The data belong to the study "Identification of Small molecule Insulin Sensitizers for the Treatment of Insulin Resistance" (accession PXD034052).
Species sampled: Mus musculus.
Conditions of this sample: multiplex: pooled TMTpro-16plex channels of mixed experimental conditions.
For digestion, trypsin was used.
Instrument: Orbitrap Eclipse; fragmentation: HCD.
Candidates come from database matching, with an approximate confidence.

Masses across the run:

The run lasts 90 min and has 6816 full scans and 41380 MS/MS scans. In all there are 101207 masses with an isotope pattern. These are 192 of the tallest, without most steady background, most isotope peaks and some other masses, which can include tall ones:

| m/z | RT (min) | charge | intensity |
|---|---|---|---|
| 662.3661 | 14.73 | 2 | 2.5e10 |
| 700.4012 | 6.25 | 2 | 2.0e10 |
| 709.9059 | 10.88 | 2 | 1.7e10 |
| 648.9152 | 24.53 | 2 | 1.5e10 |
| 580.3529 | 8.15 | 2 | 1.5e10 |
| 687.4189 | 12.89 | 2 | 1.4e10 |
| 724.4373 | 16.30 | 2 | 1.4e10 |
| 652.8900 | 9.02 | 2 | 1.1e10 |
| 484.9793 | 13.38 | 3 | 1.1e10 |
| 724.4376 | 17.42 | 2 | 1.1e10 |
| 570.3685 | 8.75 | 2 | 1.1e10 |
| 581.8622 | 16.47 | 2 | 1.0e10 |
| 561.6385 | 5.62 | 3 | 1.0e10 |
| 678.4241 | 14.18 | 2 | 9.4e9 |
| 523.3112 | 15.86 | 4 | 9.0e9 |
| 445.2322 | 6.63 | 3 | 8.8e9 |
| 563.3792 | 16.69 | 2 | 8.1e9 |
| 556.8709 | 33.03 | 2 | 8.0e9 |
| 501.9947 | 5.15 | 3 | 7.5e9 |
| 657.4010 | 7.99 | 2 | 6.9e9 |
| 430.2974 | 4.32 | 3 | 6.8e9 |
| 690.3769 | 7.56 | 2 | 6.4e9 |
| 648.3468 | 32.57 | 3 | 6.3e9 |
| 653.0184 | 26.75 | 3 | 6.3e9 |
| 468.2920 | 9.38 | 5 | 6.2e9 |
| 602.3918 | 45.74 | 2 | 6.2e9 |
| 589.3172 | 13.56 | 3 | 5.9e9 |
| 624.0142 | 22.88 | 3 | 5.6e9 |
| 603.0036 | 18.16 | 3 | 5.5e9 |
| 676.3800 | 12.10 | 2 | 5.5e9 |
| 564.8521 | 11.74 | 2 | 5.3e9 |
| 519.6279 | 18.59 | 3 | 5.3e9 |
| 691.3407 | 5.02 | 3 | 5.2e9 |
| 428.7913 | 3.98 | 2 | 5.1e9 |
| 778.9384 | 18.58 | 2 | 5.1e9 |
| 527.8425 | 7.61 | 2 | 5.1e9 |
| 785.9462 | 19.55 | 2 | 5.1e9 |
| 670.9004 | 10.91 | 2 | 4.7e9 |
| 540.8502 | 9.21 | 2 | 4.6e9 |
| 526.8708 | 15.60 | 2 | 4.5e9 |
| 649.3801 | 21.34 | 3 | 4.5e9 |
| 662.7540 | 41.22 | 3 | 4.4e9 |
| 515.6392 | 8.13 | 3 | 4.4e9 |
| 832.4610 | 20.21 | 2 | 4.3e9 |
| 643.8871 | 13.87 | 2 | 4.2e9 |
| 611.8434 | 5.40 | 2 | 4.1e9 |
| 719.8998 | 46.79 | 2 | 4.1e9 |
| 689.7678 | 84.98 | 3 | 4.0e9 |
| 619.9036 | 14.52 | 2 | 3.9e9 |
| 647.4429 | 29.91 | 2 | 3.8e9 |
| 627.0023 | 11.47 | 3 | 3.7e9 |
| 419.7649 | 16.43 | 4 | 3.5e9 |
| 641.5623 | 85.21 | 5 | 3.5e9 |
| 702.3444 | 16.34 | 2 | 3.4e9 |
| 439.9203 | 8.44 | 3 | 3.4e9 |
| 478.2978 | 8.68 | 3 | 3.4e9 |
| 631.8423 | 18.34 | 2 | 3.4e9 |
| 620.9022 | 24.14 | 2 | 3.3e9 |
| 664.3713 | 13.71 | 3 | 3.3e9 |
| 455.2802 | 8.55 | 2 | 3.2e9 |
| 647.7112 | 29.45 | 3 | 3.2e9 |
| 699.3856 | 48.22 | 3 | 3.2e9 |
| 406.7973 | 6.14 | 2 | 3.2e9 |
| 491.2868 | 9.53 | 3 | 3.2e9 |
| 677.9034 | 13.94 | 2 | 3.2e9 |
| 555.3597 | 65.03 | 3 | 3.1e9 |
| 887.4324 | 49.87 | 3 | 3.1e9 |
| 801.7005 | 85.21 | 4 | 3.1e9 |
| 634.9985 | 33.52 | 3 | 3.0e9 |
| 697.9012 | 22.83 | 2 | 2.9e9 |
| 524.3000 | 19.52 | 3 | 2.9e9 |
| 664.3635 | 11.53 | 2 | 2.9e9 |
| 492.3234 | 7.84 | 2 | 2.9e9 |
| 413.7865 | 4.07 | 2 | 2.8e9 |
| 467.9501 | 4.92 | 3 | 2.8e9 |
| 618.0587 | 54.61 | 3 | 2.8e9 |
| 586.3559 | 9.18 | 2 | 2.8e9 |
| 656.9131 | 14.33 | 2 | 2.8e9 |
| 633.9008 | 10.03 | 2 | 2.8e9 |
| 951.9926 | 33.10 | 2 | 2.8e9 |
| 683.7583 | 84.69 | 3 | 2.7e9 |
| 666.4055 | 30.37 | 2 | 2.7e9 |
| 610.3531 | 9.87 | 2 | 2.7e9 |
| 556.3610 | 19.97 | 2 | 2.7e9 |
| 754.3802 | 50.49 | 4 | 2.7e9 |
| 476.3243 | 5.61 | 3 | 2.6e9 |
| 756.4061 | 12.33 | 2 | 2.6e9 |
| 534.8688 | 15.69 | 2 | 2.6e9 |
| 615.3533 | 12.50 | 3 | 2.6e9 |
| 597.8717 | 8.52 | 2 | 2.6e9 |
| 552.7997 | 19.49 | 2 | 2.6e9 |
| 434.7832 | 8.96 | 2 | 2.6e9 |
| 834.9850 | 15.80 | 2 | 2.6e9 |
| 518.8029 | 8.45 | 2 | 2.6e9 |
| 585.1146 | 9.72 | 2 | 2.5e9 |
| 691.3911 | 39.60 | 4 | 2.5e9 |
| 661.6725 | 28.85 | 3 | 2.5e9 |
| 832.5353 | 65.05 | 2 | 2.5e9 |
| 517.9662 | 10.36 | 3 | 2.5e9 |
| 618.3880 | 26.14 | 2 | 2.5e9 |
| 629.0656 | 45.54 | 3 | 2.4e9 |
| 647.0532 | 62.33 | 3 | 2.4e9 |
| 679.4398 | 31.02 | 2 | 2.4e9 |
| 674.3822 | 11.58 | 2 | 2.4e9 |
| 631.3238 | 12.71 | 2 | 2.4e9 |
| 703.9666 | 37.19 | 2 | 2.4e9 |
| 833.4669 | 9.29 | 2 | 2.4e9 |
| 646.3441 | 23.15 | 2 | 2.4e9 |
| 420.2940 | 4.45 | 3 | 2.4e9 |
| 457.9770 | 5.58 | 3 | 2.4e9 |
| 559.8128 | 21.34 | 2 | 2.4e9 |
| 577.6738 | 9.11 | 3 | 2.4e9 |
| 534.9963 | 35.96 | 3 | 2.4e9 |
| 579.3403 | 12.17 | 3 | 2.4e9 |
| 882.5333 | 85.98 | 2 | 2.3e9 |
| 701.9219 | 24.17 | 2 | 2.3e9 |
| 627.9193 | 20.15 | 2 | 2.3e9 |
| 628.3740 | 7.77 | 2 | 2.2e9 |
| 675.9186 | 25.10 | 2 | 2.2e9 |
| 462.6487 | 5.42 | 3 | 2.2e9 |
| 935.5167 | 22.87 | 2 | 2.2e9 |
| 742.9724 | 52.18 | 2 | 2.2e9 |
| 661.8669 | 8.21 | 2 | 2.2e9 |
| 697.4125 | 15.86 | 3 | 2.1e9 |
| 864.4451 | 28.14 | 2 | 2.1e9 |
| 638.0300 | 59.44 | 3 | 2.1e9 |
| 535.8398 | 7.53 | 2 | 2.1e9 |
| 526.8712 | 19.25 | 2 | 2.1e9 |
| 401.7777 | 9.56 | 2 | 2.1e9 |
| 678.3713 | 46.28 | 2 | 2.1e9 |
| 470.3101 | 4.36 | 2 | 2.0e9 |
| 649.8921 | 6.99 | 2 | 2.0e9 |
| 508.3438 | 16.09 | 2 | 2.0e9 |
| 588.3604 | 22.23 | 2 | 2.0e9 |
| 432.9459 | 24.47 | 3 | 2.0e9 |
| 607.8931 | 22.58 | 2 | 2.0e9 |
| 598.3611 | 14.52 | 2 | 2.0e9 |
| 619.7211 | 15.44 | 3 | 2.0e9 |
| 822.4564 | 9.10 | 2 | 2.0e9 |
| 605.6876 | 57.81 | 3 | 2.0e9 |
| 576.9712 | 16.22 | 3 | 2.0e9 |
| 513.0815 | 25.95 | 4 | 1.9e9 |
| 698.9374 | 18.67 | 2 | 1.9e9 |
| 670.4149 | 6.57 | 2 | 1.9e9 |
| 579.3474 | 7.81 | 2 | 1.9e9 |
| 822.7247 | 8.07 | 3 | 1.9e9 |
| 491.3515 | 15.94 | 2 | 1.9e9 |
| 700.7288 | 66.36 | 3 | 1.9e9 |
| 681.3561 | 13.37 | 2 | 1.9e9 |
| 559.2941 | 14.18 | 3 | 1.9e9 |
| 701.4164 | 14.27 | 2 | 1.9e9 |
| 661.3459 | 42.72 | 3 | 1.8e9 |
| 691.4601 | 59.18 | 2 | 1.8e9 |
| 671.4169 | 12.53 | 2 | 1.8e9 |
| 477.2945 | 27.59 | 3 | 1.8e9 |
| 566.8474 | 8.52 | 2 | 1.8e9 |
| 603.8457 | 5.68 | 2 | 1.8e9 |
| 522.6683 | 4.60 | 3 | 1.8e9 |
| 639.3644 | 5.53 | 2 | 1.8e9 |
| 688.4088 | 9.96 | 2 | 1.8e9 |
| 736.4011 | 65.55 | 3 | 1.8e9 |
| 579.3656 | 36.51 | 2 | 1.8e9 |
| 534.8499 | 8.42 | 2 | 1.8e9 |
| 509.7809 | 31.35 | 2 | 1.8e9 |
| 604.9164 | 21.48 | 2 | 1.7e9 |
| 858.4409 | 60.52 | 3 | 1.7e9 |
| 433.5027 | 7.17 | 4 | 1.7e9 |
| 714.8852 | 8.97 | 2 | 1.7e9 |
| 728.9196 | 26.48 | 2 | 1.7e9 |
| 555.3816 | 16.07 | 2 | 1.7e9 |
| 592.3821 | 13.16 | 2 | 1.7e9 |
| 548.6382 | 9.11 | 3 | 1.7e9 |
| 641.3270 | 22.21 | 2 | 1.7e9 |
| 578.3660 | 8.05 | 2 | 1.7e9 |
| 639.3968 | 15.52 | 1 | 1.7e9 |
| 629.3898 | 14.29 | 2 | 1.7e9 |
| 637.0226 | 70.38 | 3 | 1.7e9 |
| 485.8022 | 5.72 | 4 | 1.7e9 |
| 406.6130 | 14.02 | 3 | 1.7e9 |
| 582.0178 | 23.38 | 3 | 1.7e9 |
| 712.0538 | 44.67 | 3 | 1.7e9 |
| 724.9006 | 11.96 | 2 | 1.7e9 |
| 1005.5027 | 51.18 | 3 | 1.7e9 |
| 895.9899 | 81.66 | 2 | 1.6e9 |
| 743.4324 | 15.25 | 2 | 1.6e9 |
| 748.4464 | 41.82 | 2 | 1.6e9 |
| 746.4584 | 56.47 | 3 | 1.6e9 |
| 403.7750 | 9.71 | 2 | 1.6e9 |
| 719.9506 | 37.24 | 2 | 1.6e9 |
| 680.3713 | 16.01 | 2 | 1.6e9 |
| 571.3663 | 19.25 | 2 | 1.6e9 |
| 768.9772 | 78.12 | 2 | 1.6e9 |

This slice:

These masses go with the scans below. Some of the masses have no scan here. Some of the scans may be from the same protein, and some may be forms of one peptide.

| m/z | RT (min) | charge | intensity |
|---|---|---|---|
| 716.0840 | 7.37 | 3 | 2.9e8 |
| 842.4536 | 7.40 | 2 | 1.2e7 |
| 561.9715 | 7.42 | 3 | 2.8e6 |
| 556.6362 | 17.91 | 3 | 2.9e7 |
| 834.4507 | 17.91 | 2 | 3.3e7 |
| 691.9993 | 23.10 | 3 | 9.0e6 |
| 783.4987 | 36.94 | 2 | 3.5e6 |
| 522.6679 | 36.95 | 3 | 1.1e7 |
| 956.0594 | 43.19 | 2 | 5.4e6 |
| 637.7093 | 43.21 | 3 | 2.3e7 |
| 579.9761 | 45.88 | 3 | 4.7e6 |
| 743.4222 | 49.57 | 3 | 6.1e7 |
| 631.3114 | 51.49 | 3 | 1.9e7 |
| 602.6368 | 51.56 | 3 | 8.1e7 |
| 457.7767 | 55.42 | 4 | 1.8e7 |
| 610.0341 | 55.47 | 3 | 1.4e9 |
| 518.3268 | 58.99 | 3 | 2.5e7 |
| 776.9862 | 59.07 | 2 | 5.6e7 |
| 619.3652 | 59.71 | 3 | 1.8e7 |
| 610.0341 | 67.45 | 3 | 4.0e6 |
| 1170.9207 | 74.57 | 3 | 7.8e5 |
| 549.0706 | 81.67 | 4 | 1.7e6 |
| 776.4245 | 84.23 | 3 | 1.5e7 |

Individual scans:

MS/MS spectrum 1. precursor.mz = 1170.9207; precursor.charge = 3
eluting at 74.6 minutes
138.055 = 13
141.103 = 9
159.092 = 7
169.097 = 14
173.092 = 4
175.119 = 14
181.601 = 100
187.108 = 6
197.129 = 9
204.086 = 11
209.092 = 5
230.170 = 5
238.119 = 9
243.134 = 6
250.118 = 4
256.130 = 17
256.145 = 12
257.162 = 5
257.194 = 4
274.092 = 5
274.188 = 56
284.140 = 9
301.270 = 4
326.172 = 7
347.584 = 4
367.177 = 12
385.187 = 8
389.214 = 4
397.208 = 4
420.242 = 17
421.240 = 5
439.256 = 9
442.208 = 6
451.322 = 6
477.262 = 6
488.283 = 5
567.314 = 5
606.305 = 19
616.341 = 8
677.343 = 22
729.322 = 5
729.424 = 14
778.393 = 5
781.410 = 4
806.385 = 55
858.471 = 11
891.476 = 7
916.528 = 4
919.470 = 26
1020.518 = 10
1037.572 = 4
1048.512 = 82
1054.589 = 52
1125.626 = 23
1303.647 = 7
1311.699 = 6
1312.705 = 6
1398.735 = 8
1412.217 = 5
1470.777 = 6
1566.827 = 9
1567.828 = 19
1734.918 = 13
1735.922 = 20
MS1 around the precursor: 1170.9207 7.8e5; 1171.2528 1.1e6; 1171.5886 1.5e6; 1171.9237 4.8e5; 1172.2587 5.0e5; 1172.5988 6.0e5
ID: (tmtpro)-DGEAELEPWTASGEPAPASWAPVELQVDVR 99%
Annotated peaks:
y1	175.12
y2	274.19
y3	389.21
y4	488.28
y5	616.34
y6	729.42
y7	858.47
y9	1054.59
y10	1125.63
y11	1311.70
y12	1398.74
y14	1566.83
y16	1734.92
b1	420.24
b2	477.26
b3	606.31
b4	677.34
b5	806.39
b6	919.47
b7	1048.51
y2-NH3	257.16
y9-NH3	1037.57
a5	778.39
a6	891.48
a7	1020.52
internal-PA-CO	141.10
internal-PA	169.10
internal-TA	173.09
internal-PV	197.13
internal-PAS-H2O	238.12
internal-EL	243.13
internal-PAS	256.13
internal-PW-CO	256.15
internal-PW	284.14
internal-PVE	326.17
internal-PWT-H2O	367.18
internal-PWT	385.19
internal-APVE	397.21
internal-PVEL	439.26
internal-PASW	442.21
internal-PVELQ	567.31
immonium W	159.09
y11+i	1312.71
y16+i	1735.92

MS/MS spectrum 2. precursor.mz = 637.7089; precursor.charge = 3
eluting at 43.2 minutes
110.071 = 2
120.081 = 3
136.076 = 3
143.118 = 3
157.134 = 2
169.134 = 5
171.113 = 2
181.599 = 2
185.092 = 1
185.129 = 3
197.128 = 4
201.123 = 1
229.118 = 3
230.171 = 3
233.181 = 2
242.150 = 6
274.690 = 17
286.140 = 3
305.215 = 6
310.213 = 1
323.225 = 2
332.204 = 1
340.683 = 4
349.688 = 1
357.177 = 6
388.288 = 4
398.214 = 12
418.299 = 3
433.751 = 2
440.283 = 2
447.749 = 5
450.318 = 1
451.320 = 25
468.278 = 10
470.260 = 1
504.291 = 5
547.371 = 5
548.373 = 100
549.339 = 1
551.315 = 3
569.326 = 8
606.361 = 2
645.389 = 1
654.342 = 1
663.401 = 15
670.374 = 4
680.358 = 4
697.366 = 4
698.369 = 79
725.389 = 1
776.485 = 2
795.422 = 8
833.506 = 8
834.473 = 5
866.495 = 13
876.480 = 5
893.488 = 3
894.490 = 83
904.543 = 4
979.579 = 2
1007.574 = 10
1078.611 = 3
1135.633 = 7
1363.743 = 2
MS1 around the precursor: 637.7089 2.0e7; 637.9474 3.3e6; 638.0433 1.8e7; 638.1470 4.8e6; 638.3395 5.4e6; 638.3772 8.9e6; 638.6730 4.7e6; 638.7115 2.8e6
ID: (tmtpro)-YTEPVIAGLDPK(tmtpro) 99%
Annotated peaks:
y1	451.32
y2	548.37
y2²⁺	274.69
y3	663.40
y3²⁺	332.20
y4	776.49
y5	833.51
y6	904.54
b1	468.28
b2	569.33
b3	698.37
b4	795.42
b5	894.49
b6	1007.57
b7	1078.61
b8	1135.63
b10	1363.74
y3-H2O	645.39
b2-H2O	551.32
b3-H2O	680.36
b5-H2O	876.48
a1	440.28
a3	670.37
a5	866.50
a6	979.58
internal-GL-CO	143.12
internal-IA-CO	157.13
internal-PV-CO	169.13
internal-GL	171.11
internal-IA	185.13
internal-PV	197.13
internal-LD-CO	201.12
internal-LD	229.12
internal-IAG	242.15
internal-GLD	286.14
internal-PVI	310.21
internal-AGLD	357.18
immonium Y	136.08
intact tag	305.22

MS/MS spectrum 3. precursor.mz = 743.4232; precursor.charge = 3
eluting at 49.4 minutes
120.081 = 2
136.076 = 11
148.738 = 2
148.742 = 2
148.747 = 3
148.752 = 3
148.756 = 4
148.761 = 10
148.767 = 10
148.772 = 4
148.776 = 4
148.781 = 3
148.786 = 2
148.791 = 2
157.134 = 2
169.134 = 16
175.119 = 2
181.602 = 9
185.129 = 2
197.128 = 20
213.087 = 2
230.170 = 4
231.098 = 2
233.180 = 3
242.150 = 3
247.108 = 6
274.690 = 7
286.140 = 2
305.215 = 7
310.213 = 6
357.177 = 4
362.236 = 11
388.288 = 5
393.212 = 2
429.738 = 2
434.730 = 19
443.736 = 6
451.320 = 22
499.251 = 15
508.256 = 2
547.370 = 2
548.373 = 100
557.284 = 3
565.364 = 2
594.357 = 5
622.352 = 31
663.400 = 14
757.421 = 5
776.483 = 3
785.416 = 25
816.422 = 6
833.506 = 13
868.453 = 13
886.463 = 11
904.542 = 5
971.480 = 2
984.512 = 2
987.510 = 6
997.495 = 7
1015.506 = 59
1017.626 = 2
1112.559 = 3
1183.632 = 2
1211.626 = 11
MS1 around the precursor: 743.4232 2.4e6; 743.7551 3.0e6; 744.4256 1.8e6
Against scan 2, this peptide measures about 317.14 Da heavier. Recurring here: that scan's y1, y2, y2²⁺, y3, y4, y5 and y6. Shifted by that mass: scan 2's b1 to 785.42 (b4 here), b2 to 886.46 (b5 here), b3 to 1015.51 (b6 here), b4 to 1112.56 (b7 here), b5 to 1211.63 (b8 here).
ID: (tmtpro)-GPYYTEPVIAGLDPK(tmtpro) 99%
Annotated peaks:
y1	451.32
y2	548.37
y2²⁺	274.69
y3	663.40
y4	776.48
y5	833.51
y6	904.54
y7	1017.63
b1	362.24
b3	622.35
b4	785.42
b5	886.46
b6	1015.51
b7	1112.56
b8	1211.63
b5-H2O	868.45
b6-H2O	997.50
a3	594.36
a4	757.42
a6	987.51
a8	1183.63
internal-IA-CO	157.13
internal-PV-CO	169.13
internal-IA	185.13
internal-PV	197.13
internal-DP	213.09
internal-TE	231.10
internal-IAG	242.15
internal-GLD	286.14
internal-PVI	310.21
internal-AGLD	357.18
immonium Y	136.08
intact tag	305.22

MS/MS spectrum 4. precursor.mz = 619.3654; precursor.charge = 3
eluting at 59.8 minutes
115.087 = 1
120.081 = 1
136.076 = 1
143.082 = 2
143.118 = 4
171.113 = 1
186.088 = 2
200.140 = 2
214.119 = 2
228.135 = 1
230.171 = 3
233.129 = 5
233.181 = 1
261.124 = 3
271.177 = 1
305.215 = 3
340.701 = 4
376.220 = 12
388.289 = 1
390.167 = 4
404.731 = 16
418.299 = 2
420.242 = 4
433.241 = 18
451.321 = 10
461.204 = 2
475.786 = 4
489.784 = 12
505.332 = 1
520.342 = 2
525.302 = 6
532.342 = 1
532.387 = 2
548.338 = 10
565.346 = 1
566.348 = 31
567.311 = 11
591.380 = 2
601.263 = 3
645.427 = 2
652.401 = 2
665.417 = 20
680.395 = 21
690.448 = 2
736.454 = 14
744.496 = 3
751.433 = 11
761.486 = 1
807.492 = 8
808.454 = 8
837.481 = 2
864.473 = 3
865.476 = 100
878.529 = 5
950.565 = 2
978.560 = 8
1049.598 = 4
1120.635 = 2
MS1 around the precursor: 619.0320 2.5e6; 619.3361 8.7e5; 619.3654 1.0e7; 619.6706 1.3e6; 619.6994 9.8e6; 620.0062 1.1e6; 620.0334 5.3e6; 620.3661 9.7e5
ID: (tmtpro)-DFLAGGIAAAVS(fo)K(tmtpro) 90%
Annotated peaks:
y1	451.32
y2	566.35
y3	665.42
y4	736.45
y5	807.49
y6	878.53
b1	420.24
b2	567.31
b3	680.40
b4	751.43
b5	808.45
b6	865.48
b7	978.56
b8	1049.60
b9	1120.64
y2-H2O	548.34
a3	652.40
a6	837.48
a7	950.57
internal-AA-CO	115.09
internal-AA	143.08
internal-GI-CO	143.12
internal-GI	171.11
internal-AGG	186.09
internal-AAA	214.12
internal-GGI	228.14
immonium F	120.08
intact tag	305.22

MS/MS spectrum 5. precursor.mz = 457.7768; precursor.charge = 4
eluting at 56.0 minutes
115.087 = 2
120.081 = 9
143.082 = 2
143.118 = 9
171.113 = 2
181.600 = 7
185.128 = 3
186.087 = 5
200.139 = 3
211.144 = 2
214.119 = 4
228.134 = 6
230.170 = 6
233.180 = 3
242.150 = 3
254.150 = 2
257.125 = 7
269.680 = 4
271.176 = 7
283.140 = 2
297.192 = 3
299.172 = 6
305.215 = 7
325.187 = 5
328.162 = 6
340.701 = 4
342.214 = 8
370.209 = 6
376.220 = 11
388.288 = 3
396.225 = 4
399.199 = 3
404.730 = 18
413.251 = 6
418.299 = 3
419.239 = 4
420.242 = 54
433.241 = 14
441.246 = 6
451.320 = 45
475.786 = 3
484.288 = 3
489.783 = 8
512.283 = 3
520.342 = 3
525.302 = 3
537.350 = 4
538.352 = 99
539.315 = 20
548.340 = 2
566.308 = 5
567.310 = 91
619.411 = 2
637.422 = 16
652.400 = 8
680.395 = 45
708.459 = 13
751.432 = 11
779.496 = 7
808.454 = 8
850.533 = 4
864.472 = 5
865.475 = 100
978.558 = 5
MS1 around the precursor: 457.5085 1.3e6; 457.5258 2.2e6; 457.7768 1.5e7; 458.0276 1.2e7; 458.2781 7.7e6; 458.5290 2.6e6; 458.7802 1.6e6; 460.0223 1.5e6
Compared with scan 4, this peptide measures about 28.00 Da lighter. The peaks in common include scan 4's b1, b2, b3, b4, b5, b6, b7 and y1. Moved by the same mass: that scan's y2 to 538.35, y3 to 637.42, y4 to 708.46, y5 to 779.50, y6 to 850.53.
ID: (tmtpro)-DFLAGGIAAAVSK(tmtpro) 99%
Annotated peaks:
y1	451.32
y2	538.35
y2²⁺	269.68
y3	637.42
y4	708.46
y5	779.50
y6	850.53
b1	420.24
b2	567.31
b3	680.40
b4	751.43
b5	808.45
b6	865.48
b7	978.56
y2-H2O	520.34
y3-H2O	619.41
a2	539.32
a3	652.40
internal-AA-CO	115.09
internal-AA	143.08
internal-GI-CO	143.12
internal-GI	171.11
internal-LA	185.13
internal-AGG	186.09
internal-AAA	214.12
internal-GGI	228.13
internal-LAG	242.15
internal-LAGG	299.17
immonium F	120.08
intact tag	305.22

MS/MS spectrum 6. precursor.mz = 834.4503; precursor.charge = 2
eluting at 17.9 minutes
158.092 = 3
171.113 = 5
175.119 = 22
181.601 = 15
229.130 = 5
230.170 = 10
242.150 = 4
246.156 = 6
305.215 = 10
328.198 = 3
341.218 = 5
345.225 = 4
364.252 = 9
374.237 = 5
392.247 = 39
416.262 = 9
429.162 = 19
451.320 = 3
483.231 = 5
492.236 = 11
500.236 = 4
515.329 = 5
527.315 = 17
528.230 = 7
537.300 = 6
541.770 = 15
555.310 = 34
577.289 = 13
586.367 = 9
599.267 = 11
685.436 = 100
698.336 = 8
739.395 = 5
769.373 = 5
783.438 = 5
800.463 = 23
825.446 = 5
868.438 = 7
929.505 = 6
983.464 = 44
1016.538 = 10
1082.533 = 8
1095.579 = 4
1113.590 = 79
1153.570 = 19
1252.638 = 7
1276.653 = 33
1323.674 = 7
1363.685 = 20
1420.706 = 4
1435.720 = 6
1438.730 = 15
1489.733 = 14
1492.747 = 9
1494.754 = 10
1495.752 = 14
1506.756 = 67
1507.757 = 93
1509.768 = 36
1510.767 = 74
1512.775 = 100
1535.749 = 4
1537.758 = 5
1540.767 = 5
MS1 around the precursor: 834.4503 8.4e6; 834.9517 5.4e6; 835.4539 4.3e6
ID: (tmtpro)-SYPSEDVAVAVAR 99%
Annotated peaks:
y1	175.12
y2	246.16
y3	345.23
y4	416.26
y5	515.33
y6	586.37
y7	685.44
y8	800.46
y9	929.51
y10	1016.54
y11	1113.59
y12	1276.65
b1	392.25
b2	555.31
b4	739.40
b5	868.44
b6	983.46
b7	1082.53
b8	1153.57
b9	1252.64
b10	1323.67
y1-NH3	158.09
y2-NH3	229.13
y3-NH3	328.20
y8-NH3	783.44
y11-H2O	1095.58
b2-H2O	537.30
a1	364.25
a2	527.32
prec-H2O²⁺	825.45
internal-VA	171.11
internal-AVA	242.15
internal-VAVA	341.22
internal-PSED	429.16
internal-PSEDV	528.23
internal-PSEDVA	599.27
intact tag	305.22

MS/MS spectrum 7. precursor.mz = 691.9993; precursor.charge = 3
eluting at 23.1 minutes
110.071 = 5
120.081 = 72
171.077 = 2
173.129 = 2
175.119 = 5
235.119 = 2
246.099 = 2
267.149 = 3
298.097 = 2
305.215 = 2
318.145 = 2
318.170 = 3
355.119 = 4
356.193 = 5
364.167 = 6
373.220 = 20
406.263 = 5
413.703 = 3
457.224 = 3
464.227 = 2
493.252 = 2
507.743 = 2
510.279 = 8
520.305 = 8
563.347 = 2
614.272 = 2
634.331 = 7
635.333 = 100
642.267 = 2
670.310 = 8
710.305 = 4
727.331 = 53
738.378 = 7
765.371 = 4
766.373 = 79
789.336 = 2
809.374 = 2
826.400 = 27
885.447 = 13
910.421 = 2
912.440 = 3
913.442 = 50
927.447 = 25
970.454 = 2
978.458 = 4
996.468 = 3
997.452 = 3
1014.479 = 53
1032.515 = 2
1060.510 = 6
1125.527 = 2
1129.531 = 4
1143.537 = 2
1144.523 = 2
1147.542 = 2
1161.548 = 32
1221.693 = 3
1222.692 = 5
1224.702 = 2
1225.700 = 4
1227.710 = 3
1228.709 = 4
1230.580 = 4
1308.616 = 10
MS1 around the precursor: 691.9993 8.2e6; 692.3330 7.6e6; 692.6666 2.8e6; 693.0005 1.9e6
ID: (tmtpro)-TNDMFFSTVGC(cam)HPTR 99%
Annotated peaks:
y1	175.12
y3	373.22
y4	510.28
y5	670.31
y6	727.33
y6²⁺	364.17
y7	826.40
y7²⁺	413.70
y8	927.45
y8²⁺	464.23
y9	1014.48
y9²⁺	507.74
y10	1161.55
y11	1308.62
b1	406.26
b2	520.31
b3	635.33
b4	766.37
b5	913.44
b6	1060.51
b7	1147.54
y3-NH3	356.19
y4-NH3	493.25
y6-NH3	710.31
y7-NH3	809.37
y8-NH3	910.42
y9-H2O	996.47
y9-NH3	997.45
y10-H2O	1143.54
y10-NH3	1144.52
b7-H2O	1129.53
b8-H2O	1230.58
a4	738.38
a5	885.45
a6	1032.52
internal-HP	235.12
internal-C(cam)H	298.10
internal-GC(cam)H	355.12
immonium H	110.07
immonium F	120.08
intact tag	305.22

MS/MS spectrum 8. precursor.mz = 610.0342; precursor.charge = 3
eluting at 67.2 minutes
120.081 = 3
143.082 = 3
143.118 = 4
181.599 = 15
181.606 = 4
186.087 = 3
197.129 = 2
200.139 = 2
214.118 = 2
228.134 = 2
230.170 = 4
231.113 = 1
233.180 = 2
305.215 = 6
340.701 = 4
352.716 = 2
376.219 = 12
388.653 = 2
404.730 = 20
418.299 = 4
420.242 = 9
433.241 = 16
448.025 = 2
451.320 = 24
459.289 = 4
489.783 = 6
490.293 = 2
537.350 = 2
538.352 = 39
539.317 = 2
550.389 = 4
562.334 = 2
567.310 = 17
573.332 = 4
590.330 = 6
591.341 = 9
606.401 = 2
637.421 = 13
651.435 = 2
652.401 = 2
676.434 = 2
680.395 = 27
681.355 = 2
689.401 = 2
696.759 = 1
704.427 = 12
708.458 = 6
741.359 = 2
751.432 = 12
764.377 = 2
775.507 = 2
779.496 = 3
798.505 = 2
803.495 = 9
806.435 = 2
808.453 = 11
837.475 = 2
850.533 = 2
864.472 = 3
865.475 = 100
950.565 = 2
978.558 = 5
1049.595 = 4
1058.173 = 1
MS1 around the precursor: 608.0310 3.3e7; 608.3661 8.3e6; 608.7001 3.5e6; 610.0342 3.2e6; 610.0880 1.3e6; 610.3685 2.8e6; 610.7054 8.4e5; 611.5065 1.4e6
The same neutral mass as scan 5, at another charge, but 11 min later. Recurring here: scan 5's b6, b7, y1, y2, y3, y4, y5 and y6.
ID: (tmtpro)-DFLAGGIAAAVSK(tmtpro) 99%
Annotated peaks:
y1	451.32
y2	538.35
y3	637.42
y4	708.46
y5	779.50
y6	850.53
b1	420.24
b2	567.31
b3	680.40
b4	751.43
b5	808.45
b6	865.48
b7	978.56
b8	1049.60
a2	539.32
a3	652.40
a6	837.48
a7	950.57
internal-AA	143.08
internal-AGG	186.09
internal-AAA	214.12
internal-GGI	228.13
immonium F	120.08
intact tag	305.22

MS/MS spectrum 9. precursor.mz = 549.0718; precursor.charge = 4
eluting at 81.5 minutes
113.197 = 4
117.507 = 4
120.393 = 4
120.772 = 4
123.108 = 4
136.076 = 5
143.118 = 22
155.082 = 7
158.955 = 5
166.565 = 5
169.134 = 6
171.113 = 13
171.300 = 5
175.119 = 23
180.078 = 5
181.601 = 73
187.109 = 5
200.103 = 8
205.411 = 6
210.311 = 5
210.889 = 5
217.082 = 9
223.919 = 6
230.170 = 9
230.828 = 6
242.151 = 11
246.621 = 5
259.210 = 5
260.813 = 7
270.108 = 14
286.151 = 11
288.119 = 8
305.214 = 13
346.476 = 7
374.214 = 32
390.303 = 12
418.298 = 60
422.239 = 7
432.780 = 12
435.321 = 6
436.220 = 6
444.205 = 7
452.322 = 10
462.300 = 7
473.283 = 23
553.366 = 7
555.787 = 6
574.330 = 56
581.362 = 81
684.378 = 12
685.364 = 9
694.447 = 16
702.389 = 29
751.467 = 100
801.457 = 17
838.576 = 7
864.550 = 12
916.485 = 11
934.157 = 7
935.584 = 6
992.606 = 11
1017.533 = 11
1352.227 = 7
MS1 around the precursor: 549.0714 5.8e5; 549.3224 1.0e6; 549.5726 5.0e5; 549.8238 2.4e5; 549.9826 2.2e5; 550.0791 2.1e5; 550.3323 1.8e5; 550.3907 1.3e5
ID: (tmtpro)-LYIGLAGLATDVQTVAQR 99%
Annotated peaks:
y1	175.12
y3	374.21
y4	473.28
y5	574.33
y6	702.39
y7	801.46
y8	916.49
y9	1017.53
b1	418.30
b2	581.36
b3	694.45
b4	751.47
b5	864.55
b6	935.58
b7	992.61
y2-NH3	286.15
y6-H2O	684.38
y6-NH3	685.36
a1	390.30
a2	553.37
internal-IG-CO	143.12
internal-IG	171.11
internal-AQ	200.10
internal-TD	217.08
internal-GLA	242.15
internal-ATD-H2O	270.11
internal-ATD	288.12
internal-TDVQ	444.21
immonium Y	136.08
intact tag	305.21

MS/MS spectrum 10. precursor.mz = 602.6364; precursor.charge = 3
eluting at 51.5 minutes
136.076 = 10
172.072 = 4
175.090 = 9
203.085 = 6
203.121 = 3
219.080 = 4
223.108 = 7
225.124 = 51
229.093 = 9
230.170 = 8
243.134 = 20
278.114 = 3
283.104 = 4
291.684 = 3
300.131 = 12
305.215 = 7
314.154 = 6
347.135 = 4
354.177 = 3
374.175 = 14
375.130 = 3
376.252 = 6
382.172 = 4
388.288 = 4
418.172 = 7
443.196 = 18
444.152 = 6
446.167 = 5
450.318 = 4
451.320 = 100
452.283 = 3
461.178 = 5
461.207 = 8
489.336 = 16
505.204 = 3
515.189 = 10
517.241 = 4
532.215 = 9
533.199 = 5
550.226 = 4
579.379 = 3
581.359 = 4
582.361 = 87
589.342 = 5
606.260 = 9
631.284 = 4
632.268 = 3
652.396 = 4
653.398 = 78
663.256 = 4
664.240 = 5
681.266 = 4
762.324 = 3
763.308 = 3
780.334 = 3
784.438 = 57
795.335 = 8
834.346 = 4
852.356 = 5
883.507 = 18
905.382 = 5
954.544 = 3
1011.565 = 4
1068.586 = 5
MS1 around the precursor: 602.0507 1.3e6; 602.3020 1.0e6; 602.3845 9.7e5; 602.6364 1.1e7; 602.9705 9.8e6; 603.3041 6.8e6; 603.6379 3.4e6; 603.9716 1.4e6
ID: (ac)-SIMSYNGGAVMAMK(tmtpro) 99%
Annotated peaks:
y1	451.32
y2	582.36
y2²⁺	291.68
y3	653.40
y4	784.44
y5	883.51
y6	954.54
y7	1011.57
y8	1068.59
b2	243.13
b3	374.18
b4	461.21
b7	795.34
b8	852.36
b2-H2O	225.12
b4-H2O	443.20
b5-H2O	606.26
b8-H2O	834.35
b9-H2O	905.38
internal-NG	172.07
internal-MA-CO	175.09
internal-MA	203.09
internal-MS	219.08
internal-NGG	229.09
internal-YN	278.11
internal-NGGA	300.13
immonium Y	136.08
intact tag	305.22

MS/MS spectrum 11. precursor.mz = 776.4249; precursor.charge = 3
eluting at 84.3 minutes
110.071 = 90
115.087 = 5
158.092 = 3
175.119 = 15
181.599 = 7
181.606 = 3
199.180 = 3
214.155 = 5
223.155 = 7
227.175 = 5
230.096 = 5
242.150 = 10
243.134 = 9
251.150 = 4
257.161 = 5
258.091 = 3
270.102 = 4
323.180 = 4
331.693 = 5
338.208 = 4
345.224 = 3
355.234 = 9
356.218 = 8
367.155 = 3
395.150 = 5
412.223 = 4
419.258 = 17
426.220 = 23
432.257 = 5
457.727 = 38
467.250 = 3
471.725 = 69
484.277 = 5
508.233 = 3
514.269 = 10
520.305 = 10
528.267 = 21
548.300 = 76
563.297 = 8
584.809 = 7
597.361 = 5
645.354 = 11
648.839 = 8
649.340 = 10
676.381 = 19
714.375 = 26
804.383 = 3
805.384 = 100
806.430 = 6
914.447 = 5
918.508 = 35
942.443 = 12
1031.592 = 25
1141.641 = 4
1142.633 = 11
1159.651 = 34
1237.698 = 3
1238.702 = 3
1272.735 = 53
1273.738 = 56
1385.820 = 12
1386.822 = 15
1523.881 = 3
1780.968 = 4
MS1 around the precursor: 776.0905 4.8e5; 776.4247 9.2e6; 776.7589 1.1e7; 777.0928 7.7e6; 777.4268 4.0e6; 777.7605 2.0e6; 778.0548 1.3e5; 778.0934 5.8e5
ID: (tmtpro)-NEPC(cam)HIIQILEIMSAVR 99%
Annotated peaks:
y1	175.12
y3	345.22
y4	432.26
y5	563.30
y6	676.38
y8	918.51
y9	1031.59
y10	1159.65
y11	1272.74
y12	1385.82
b1	419.26
b2	548.30
b3	645.35
b4	805.38
b5	942.44
b5²⁺	471.73
b6²⁺	528.27
b7²⁺	584.81
b8²⁺	648.84
y1-NH3	158.09
y2-NH3	257.16
y10-H2O	1141.64
y10-NH3	1142.63
a2	520.31
a5	914.45
internal-II-CO	199.18
internal-IQ-CO	214.16
internal-HI-CO	223.16
internal-II	227.18
internal-PC(cam)-CO	230.10
internal-IQ	242.15
internal-LE	243.13
internal-HI	251.15
internal-PC(cam)	258.09
internal-ILE-H2O	338.21
internal-IIQ	355.23
internal-ILE	356.22
internal-PC(cam)H	395.15
internal-QILE	484.28
internal-PC(cam)HI	508.23
immonium H	110.07
b8²⁺+i	649.34
y11+i	1273.74
y12+i	1386.82

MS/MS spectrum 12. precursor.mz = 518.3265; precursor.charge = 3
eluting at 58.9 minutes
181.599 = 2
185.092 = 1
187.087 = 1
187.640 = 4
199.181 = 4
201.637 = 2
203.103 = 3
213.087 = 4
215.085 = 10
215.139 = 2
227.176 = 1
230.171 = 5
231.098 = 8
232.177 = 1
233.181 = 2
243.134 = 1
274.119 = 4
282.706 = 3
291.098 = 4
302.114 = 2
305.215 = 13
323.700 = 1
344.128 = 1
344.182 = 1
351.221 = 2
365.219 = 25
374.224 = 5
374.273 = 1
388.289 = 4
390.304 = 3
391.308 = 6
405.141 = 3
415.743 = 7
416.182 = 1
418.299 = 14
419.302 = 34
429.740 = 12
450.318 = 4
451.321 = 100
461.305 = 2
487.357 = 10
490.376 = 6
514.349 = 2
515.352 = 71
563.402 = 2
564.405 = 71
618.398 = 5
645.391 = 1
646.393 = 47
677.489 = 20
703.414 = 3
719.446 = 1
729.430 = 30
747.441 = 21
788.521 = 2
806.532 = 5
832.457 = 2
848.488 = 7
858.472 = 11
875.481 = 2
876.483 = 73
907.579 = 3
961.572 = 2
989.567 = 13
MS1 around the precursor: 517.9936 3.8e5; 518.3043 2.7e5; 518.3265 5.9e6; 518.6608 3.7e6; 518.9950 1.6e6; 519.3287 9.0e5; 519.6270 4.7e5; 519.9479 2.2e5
ID: (tmtpro)-PLMTELLK(tmtpro) 99%
Annotated peaks:
y1	451.32
y2	564.41
y2²⁺	282.71
y3	677.49
y4	806.53
y5	907.58
b2	515.35
b3	646.39
b4	747.44
b5	876.48
b6	989.57
y4-H2O	788.52
b4-H2O	729.43
b5-H2O	858.47
a1	374.27
a2	487.36
a3	618.40
a4	719.45
a5	848.49
a6	961.57
internal-LL-CO	199.18
internal-TE-CO	203.10
internal-TE-H2O	213.09
internal-EL-CO	215.14
internal-LL	227.18
internal-TE	231.10
internal-EL	243.13
internal-TEL	344.18
intact tag	305.22

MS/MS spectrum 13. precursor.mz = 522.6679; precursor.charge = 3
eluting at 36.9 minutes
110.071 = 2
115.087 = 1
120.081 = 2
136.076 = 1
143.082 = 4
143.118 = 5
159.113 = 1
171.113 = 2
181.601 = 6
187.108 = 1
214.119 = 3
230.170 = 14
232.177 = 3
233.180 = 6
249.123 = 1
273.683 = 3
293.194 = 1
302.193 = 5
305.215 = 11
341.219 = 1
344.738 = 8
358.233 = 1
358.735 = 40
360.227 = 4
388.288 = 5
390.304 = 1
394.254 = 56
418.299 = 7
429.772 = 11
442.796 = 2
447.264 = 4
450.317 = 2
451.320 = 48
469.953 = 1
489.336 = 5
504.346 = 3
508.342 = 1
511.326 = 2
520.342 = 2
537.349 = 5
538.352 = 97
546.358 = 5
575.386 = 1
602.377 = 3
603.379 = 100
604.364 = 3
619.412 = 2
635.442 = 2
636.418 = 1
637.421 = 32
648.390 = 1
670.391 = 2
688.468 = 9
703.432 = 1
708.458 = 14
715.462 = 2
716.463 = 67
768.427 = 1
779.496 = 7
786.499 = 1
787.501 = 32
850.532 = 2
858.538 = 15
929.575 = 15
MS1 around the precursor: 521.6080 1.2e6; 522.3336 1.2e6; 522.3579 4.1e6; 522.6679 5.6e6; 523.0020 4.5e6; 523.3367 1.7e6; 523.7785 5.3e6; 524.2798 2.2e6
Against scan 5, the neutral mass is about 262.10 Da lighter. Shared peaks include that scan's y1, y2, y3, y4, y5 and y6. Moved by the same mass: scan 5's b3 to 418.30 (b1 here), b4 to 489.34 (b2 here), b5 to 546.36 (b3 here), b6 to 603.38 (b4 here), b7 to 716.46 (b5 here).
ID: (tmtpro)-LAGGIAAAVSK(tmtpro) 99%
Annotated peaks:
y1	451.32
y2	538.35
y3	637.42
y4	708.46
y5	779.50
y6	850.53
b1	418.30
b2	489.34
b3	546.36
b4	603.38
b5	716.46
b6	787.50
b7	858.54
b8	929.58
y2-H2O	520.34
y3-H2O	619.41
a1	390.30
a4	575.39
a5	688.47
internal-AA-CO	115.09
internal-AA	143.08
internal-GI-CO	143.12
internal-VS-CO	159.11
internal-GI	171.11
internal-VS	187.11
internal-AAA	214.12
intact tag	305.22

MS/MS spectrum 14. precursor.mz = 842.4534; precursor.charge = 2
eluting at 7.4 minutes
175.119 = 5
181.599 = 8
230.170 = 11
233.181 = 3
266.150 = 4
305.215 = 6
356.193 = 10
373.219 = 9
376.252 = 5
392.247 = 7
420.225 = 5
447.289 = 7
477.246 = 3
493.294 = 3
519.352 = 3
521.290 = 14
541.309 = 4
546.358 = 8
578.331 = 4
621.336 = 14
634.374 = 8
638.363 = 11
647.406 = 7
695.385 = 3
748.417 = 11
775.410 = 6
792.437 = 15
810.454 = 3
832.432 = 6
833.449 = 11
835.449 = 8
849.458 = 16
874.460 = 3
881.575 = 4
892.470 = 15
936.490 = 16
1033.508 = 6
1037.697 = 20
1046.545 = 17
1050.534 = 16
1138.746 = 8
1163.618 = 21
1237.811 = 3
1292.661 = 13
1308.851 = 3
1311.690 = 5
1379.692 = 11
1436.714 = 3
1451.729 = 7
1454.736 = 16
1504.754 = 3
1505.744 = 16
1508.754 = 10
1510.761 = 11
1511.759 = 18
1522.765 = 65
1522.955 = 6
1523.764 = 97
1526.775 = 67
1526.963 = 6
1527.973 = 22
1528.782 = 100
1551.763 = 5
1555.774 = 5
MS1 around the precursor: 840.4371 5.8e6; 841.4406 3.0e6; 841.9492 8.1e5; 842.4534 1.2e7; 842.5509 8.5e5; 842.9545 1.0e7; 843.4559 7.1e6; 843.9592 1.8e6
ID: (tmtpro)-SELNSGPGPPAPTR 99%
Annotated peaks:
y1	175.12
y3	373.22
y5	541.31
y6	638.36
y7	695.39
y8	792.44
y9	849.46
y10	936.49
y11	1050.53
y12	1163.62
y13	1292.66
b1	392.25
b2	521.29
b3	634.37
b4	748.42
b5	835.45
b6	892.47
b8	1046.55
b11	1311.69
y3-NH3	356.19
y6-NH3	621.34
y8-NH3	775.41
y9-NH3	832.43
y11-NH3	1033.51
b6-H2O	874.46
a2	493.29
prec-H2O²⁺	833.45
internal-PPA	266.15
internal-PGPPA	420.23
intact tag	305.22

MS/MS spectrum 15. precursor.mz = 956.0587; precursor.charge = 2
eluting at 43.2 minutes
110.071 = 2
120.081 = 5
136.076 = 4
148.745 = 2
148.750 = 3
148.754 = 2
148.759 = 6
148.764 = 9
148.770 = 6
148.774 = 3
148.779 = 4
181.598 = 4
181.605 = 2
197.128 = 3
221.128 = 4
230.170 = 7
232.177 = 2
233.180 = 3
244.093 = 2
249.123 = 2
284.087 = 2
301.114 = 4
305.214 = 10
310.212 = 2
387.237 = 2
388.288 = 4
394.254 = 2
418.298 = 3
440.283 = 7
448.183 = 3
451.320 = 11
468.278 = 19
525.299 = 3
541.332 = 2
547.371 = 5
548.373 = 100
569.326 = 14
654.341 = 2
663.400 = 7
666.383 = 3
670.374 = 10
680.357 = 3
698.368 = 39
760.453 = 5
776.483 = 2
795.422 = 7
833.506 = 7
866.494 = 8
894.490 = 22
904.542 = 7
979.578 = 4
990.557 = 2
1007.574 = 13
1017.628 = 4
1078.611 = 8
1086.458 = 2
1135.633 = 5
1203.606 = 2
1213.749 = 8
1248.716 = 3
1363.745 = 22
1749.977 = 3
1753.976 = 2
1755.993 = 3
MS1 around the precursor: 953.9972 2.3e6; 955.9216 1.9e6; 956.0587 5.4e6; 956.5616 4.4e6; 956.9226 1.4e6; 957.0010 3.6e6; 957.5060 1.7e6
Same neutral mass as scan 2, in a different charge state and at about the same time. The peaks in common include scan 2's b8, b10, y1, y2, y3, y4, y5 and y6.
ID: (tmtpro)-YTEPVIAGLDPK(tmtpro) 99%
Annotated peaks:
y1	451.32
y2	548.37
y3	663.40
y4	776.48
y5	833.51
y6	904.54
y7	1017.63
y9	1213.75
b1	468.28
b2	569.33
b3	698.37
b4	795.42
b5	894.49
b6	1007.57
b7	1078.61
b8	1135.63
b9	1248.72
b10	1363.75
b3-H2O	680.36
a1	440.28
a2	541.33
a3	670.37
a5	866.49
a6	979.58
internal-PV	197.13
internal-PVI	310.21
immonium Y	136.08
intact tag	305.21

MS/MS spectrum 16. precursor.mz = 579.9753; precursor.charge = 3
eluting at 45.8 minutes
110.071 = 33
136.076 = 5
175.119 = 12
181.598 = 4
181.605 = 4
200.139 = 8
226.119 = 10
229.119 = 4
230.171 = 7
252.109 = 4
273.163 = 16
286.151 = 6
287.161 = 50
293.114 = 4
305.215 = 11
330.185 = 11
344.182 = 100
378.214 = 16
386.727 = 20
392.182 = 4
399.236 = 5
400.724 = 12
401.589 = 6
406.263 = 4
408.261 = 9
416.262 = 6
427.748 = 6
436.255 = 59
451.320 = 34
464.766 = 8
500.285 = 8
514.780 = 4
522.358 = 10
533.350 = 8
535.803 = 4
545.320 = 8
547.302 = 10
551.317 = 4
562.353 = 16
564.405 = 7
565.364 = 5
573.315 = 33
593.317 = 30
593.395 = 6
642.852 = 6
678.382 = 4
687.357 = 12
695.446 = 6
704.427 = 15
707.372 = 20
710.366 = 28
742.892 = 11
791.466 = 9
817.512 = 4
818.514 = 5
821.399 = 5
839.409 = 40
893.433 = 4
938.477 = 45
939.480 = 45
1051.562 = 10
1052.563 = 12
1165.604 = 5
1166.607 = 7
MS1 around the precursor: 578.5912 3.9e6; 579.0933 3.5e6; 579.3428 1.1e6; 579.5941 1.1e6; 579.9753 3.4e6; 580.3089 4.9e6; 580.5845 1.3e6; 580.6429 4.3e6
ID: (tmtpro)-MHNIVEYMLQR 99%
Annotated peaks:
y1	175.12
y3	416.26
y4	547.30
y5	710.37
y6	839.41
y7	938.48
y8	1051.56
y9	1165.60
b1	436.26
b2	573.32
b2²⁺	287.16
b3	687.36
b3²⁺	344.18
b4²⁺	400.72
b6²⁺	514.78
y2-NH3	286.15
y3-NH3	399.24
y6-H2O	821.40
a1	408.26
a2	545.32
internal-VE	229.12
internal-HN	252.11
internal-EY	293.11
internal-VEY	392.18
immonium H	110.07
immonium Y	136.08
intact tag	305.22
y7+i	939.48
y8+i	1052.56
y9+i	1166.61

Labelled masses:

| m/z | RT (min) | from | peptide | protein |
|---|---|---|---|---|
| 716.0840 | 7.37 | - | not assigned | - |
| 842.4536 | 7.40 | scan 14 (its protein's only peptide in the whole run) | (tmtpro)-SELNSGPGPPAPTR | Atg2a (rests on one peptide) |
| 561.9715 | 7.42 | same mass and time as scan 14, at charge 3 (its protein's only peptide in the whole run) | (tmtpro)-SELNSGPGPPAPTR | Atg2a (rests on one peptide) |
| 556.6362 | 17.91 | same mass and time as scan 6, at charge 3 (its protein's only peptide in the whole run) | (tmtpro)-SYPSEDVAVAVAR | Slc38a7 (rests on one peptide) |
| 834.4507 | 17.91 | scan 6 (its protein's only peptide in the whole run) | (tmtpro)-SYPSEDVAVAVAR | Slc38a7 (rests on one peptide) |
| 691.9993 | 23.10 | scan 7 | (tmtpro)-TNDMFFSTVGC(cam)HPTR | Tatdn1 |
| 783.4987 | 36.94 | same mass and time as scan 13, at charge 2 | (tmtpro)-LAGGIAAAVSK(tmtpro) | Slc25a4 |
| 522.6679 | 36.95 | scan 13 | (tmtpro)-LAGGIAAAVSK(tmtpro) | Slc25a4 |
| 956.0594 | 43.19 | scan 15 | (tmtpro)-YTEPVIAGLDPK(tmtpro) | Psmb3 |
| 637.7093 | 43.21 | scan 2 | (tmtpro)-YTEPVIAGLDPK(tmtpro) | Psmb3 |
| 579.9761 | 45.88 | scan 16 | (tmtpro)-MHNIVEYMLQR | Tnpo1 |
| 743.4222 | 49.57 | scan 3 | (tmtpro)-GPYYTEPVIAGLDPK(tmtpro) | Psmb3 |
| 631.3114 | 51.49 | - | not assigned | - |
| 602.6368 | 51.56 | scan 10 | (ac)-SIMSYNGGAVMAMK(tmtpro) | Psmb3 |
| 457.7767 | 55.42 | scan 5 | (tmtpro)-DFLAGGIAAAVSK(tmtpro) | Slc25a4 |
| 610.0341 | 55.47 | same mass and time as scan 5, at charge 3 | (tmtpro)-DFLAGGIAAAVSK(tmtpro) | Slc25a4 |
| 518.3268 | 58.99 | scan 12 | (tmtpro)-PLMTELLK(tmtpro) | Tnpo1 (or a close relative) |
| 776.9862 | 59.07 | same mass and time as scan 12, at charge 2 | (tmtpro)-PLMTELLK(tmtpro) | Tnpo1 (or a close relative) |
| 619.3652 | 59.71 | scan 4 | (tmtpro)-DFLAGGIAAAVS(fo)K(tmtpro) | Slc25a4 |
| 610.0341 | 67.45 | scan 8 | (tmtpro)-DFLAGGIAAAVSK(tmtpro) | Slc25a4 |
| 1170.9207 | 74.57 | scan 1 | (tmtpro)-DGEAELEPWTASGEPAPASWAPVELQVDVR | Klrg2 |
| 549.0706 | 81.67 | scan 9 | (tmtpro)-LYIGLAGLATDVQTVAQR | Psmb3 |
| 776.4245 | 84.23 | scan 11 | (tmtpro)-NEPC(cam)HIIQILEIMSAVR | Tatdn1 |

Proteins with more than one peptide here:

- Scans 2, 3, 9, 10 and 15: 4 peptides of Proteasome subunit beta type-3 (Psmb3, Q9R1P1). These scans cover residues 2-15, 49-66 and 101-115 of its 205 residues.
- Scans 4, 5, 8 and 13: 2 peptides of ADP/ATP translocase 1 (Slc25a4, P48962). These scans cover residues 11-23 of its 298 residues.
- Scans 7 and 11: 2 peptides of Deoxyribonuclease TATDN1 (Tatdn1, Q6P8M1). These scans cover residues 66-80 and 258-274 of its 295 residues.
- Scans 12 and 16: 2 peptides of Transportin-1 (Tnpo1, Q8BFY9). These scans cover residues 262-272 and 488-495 of its 898 residues. 1 of the peptides could also come from a close relative.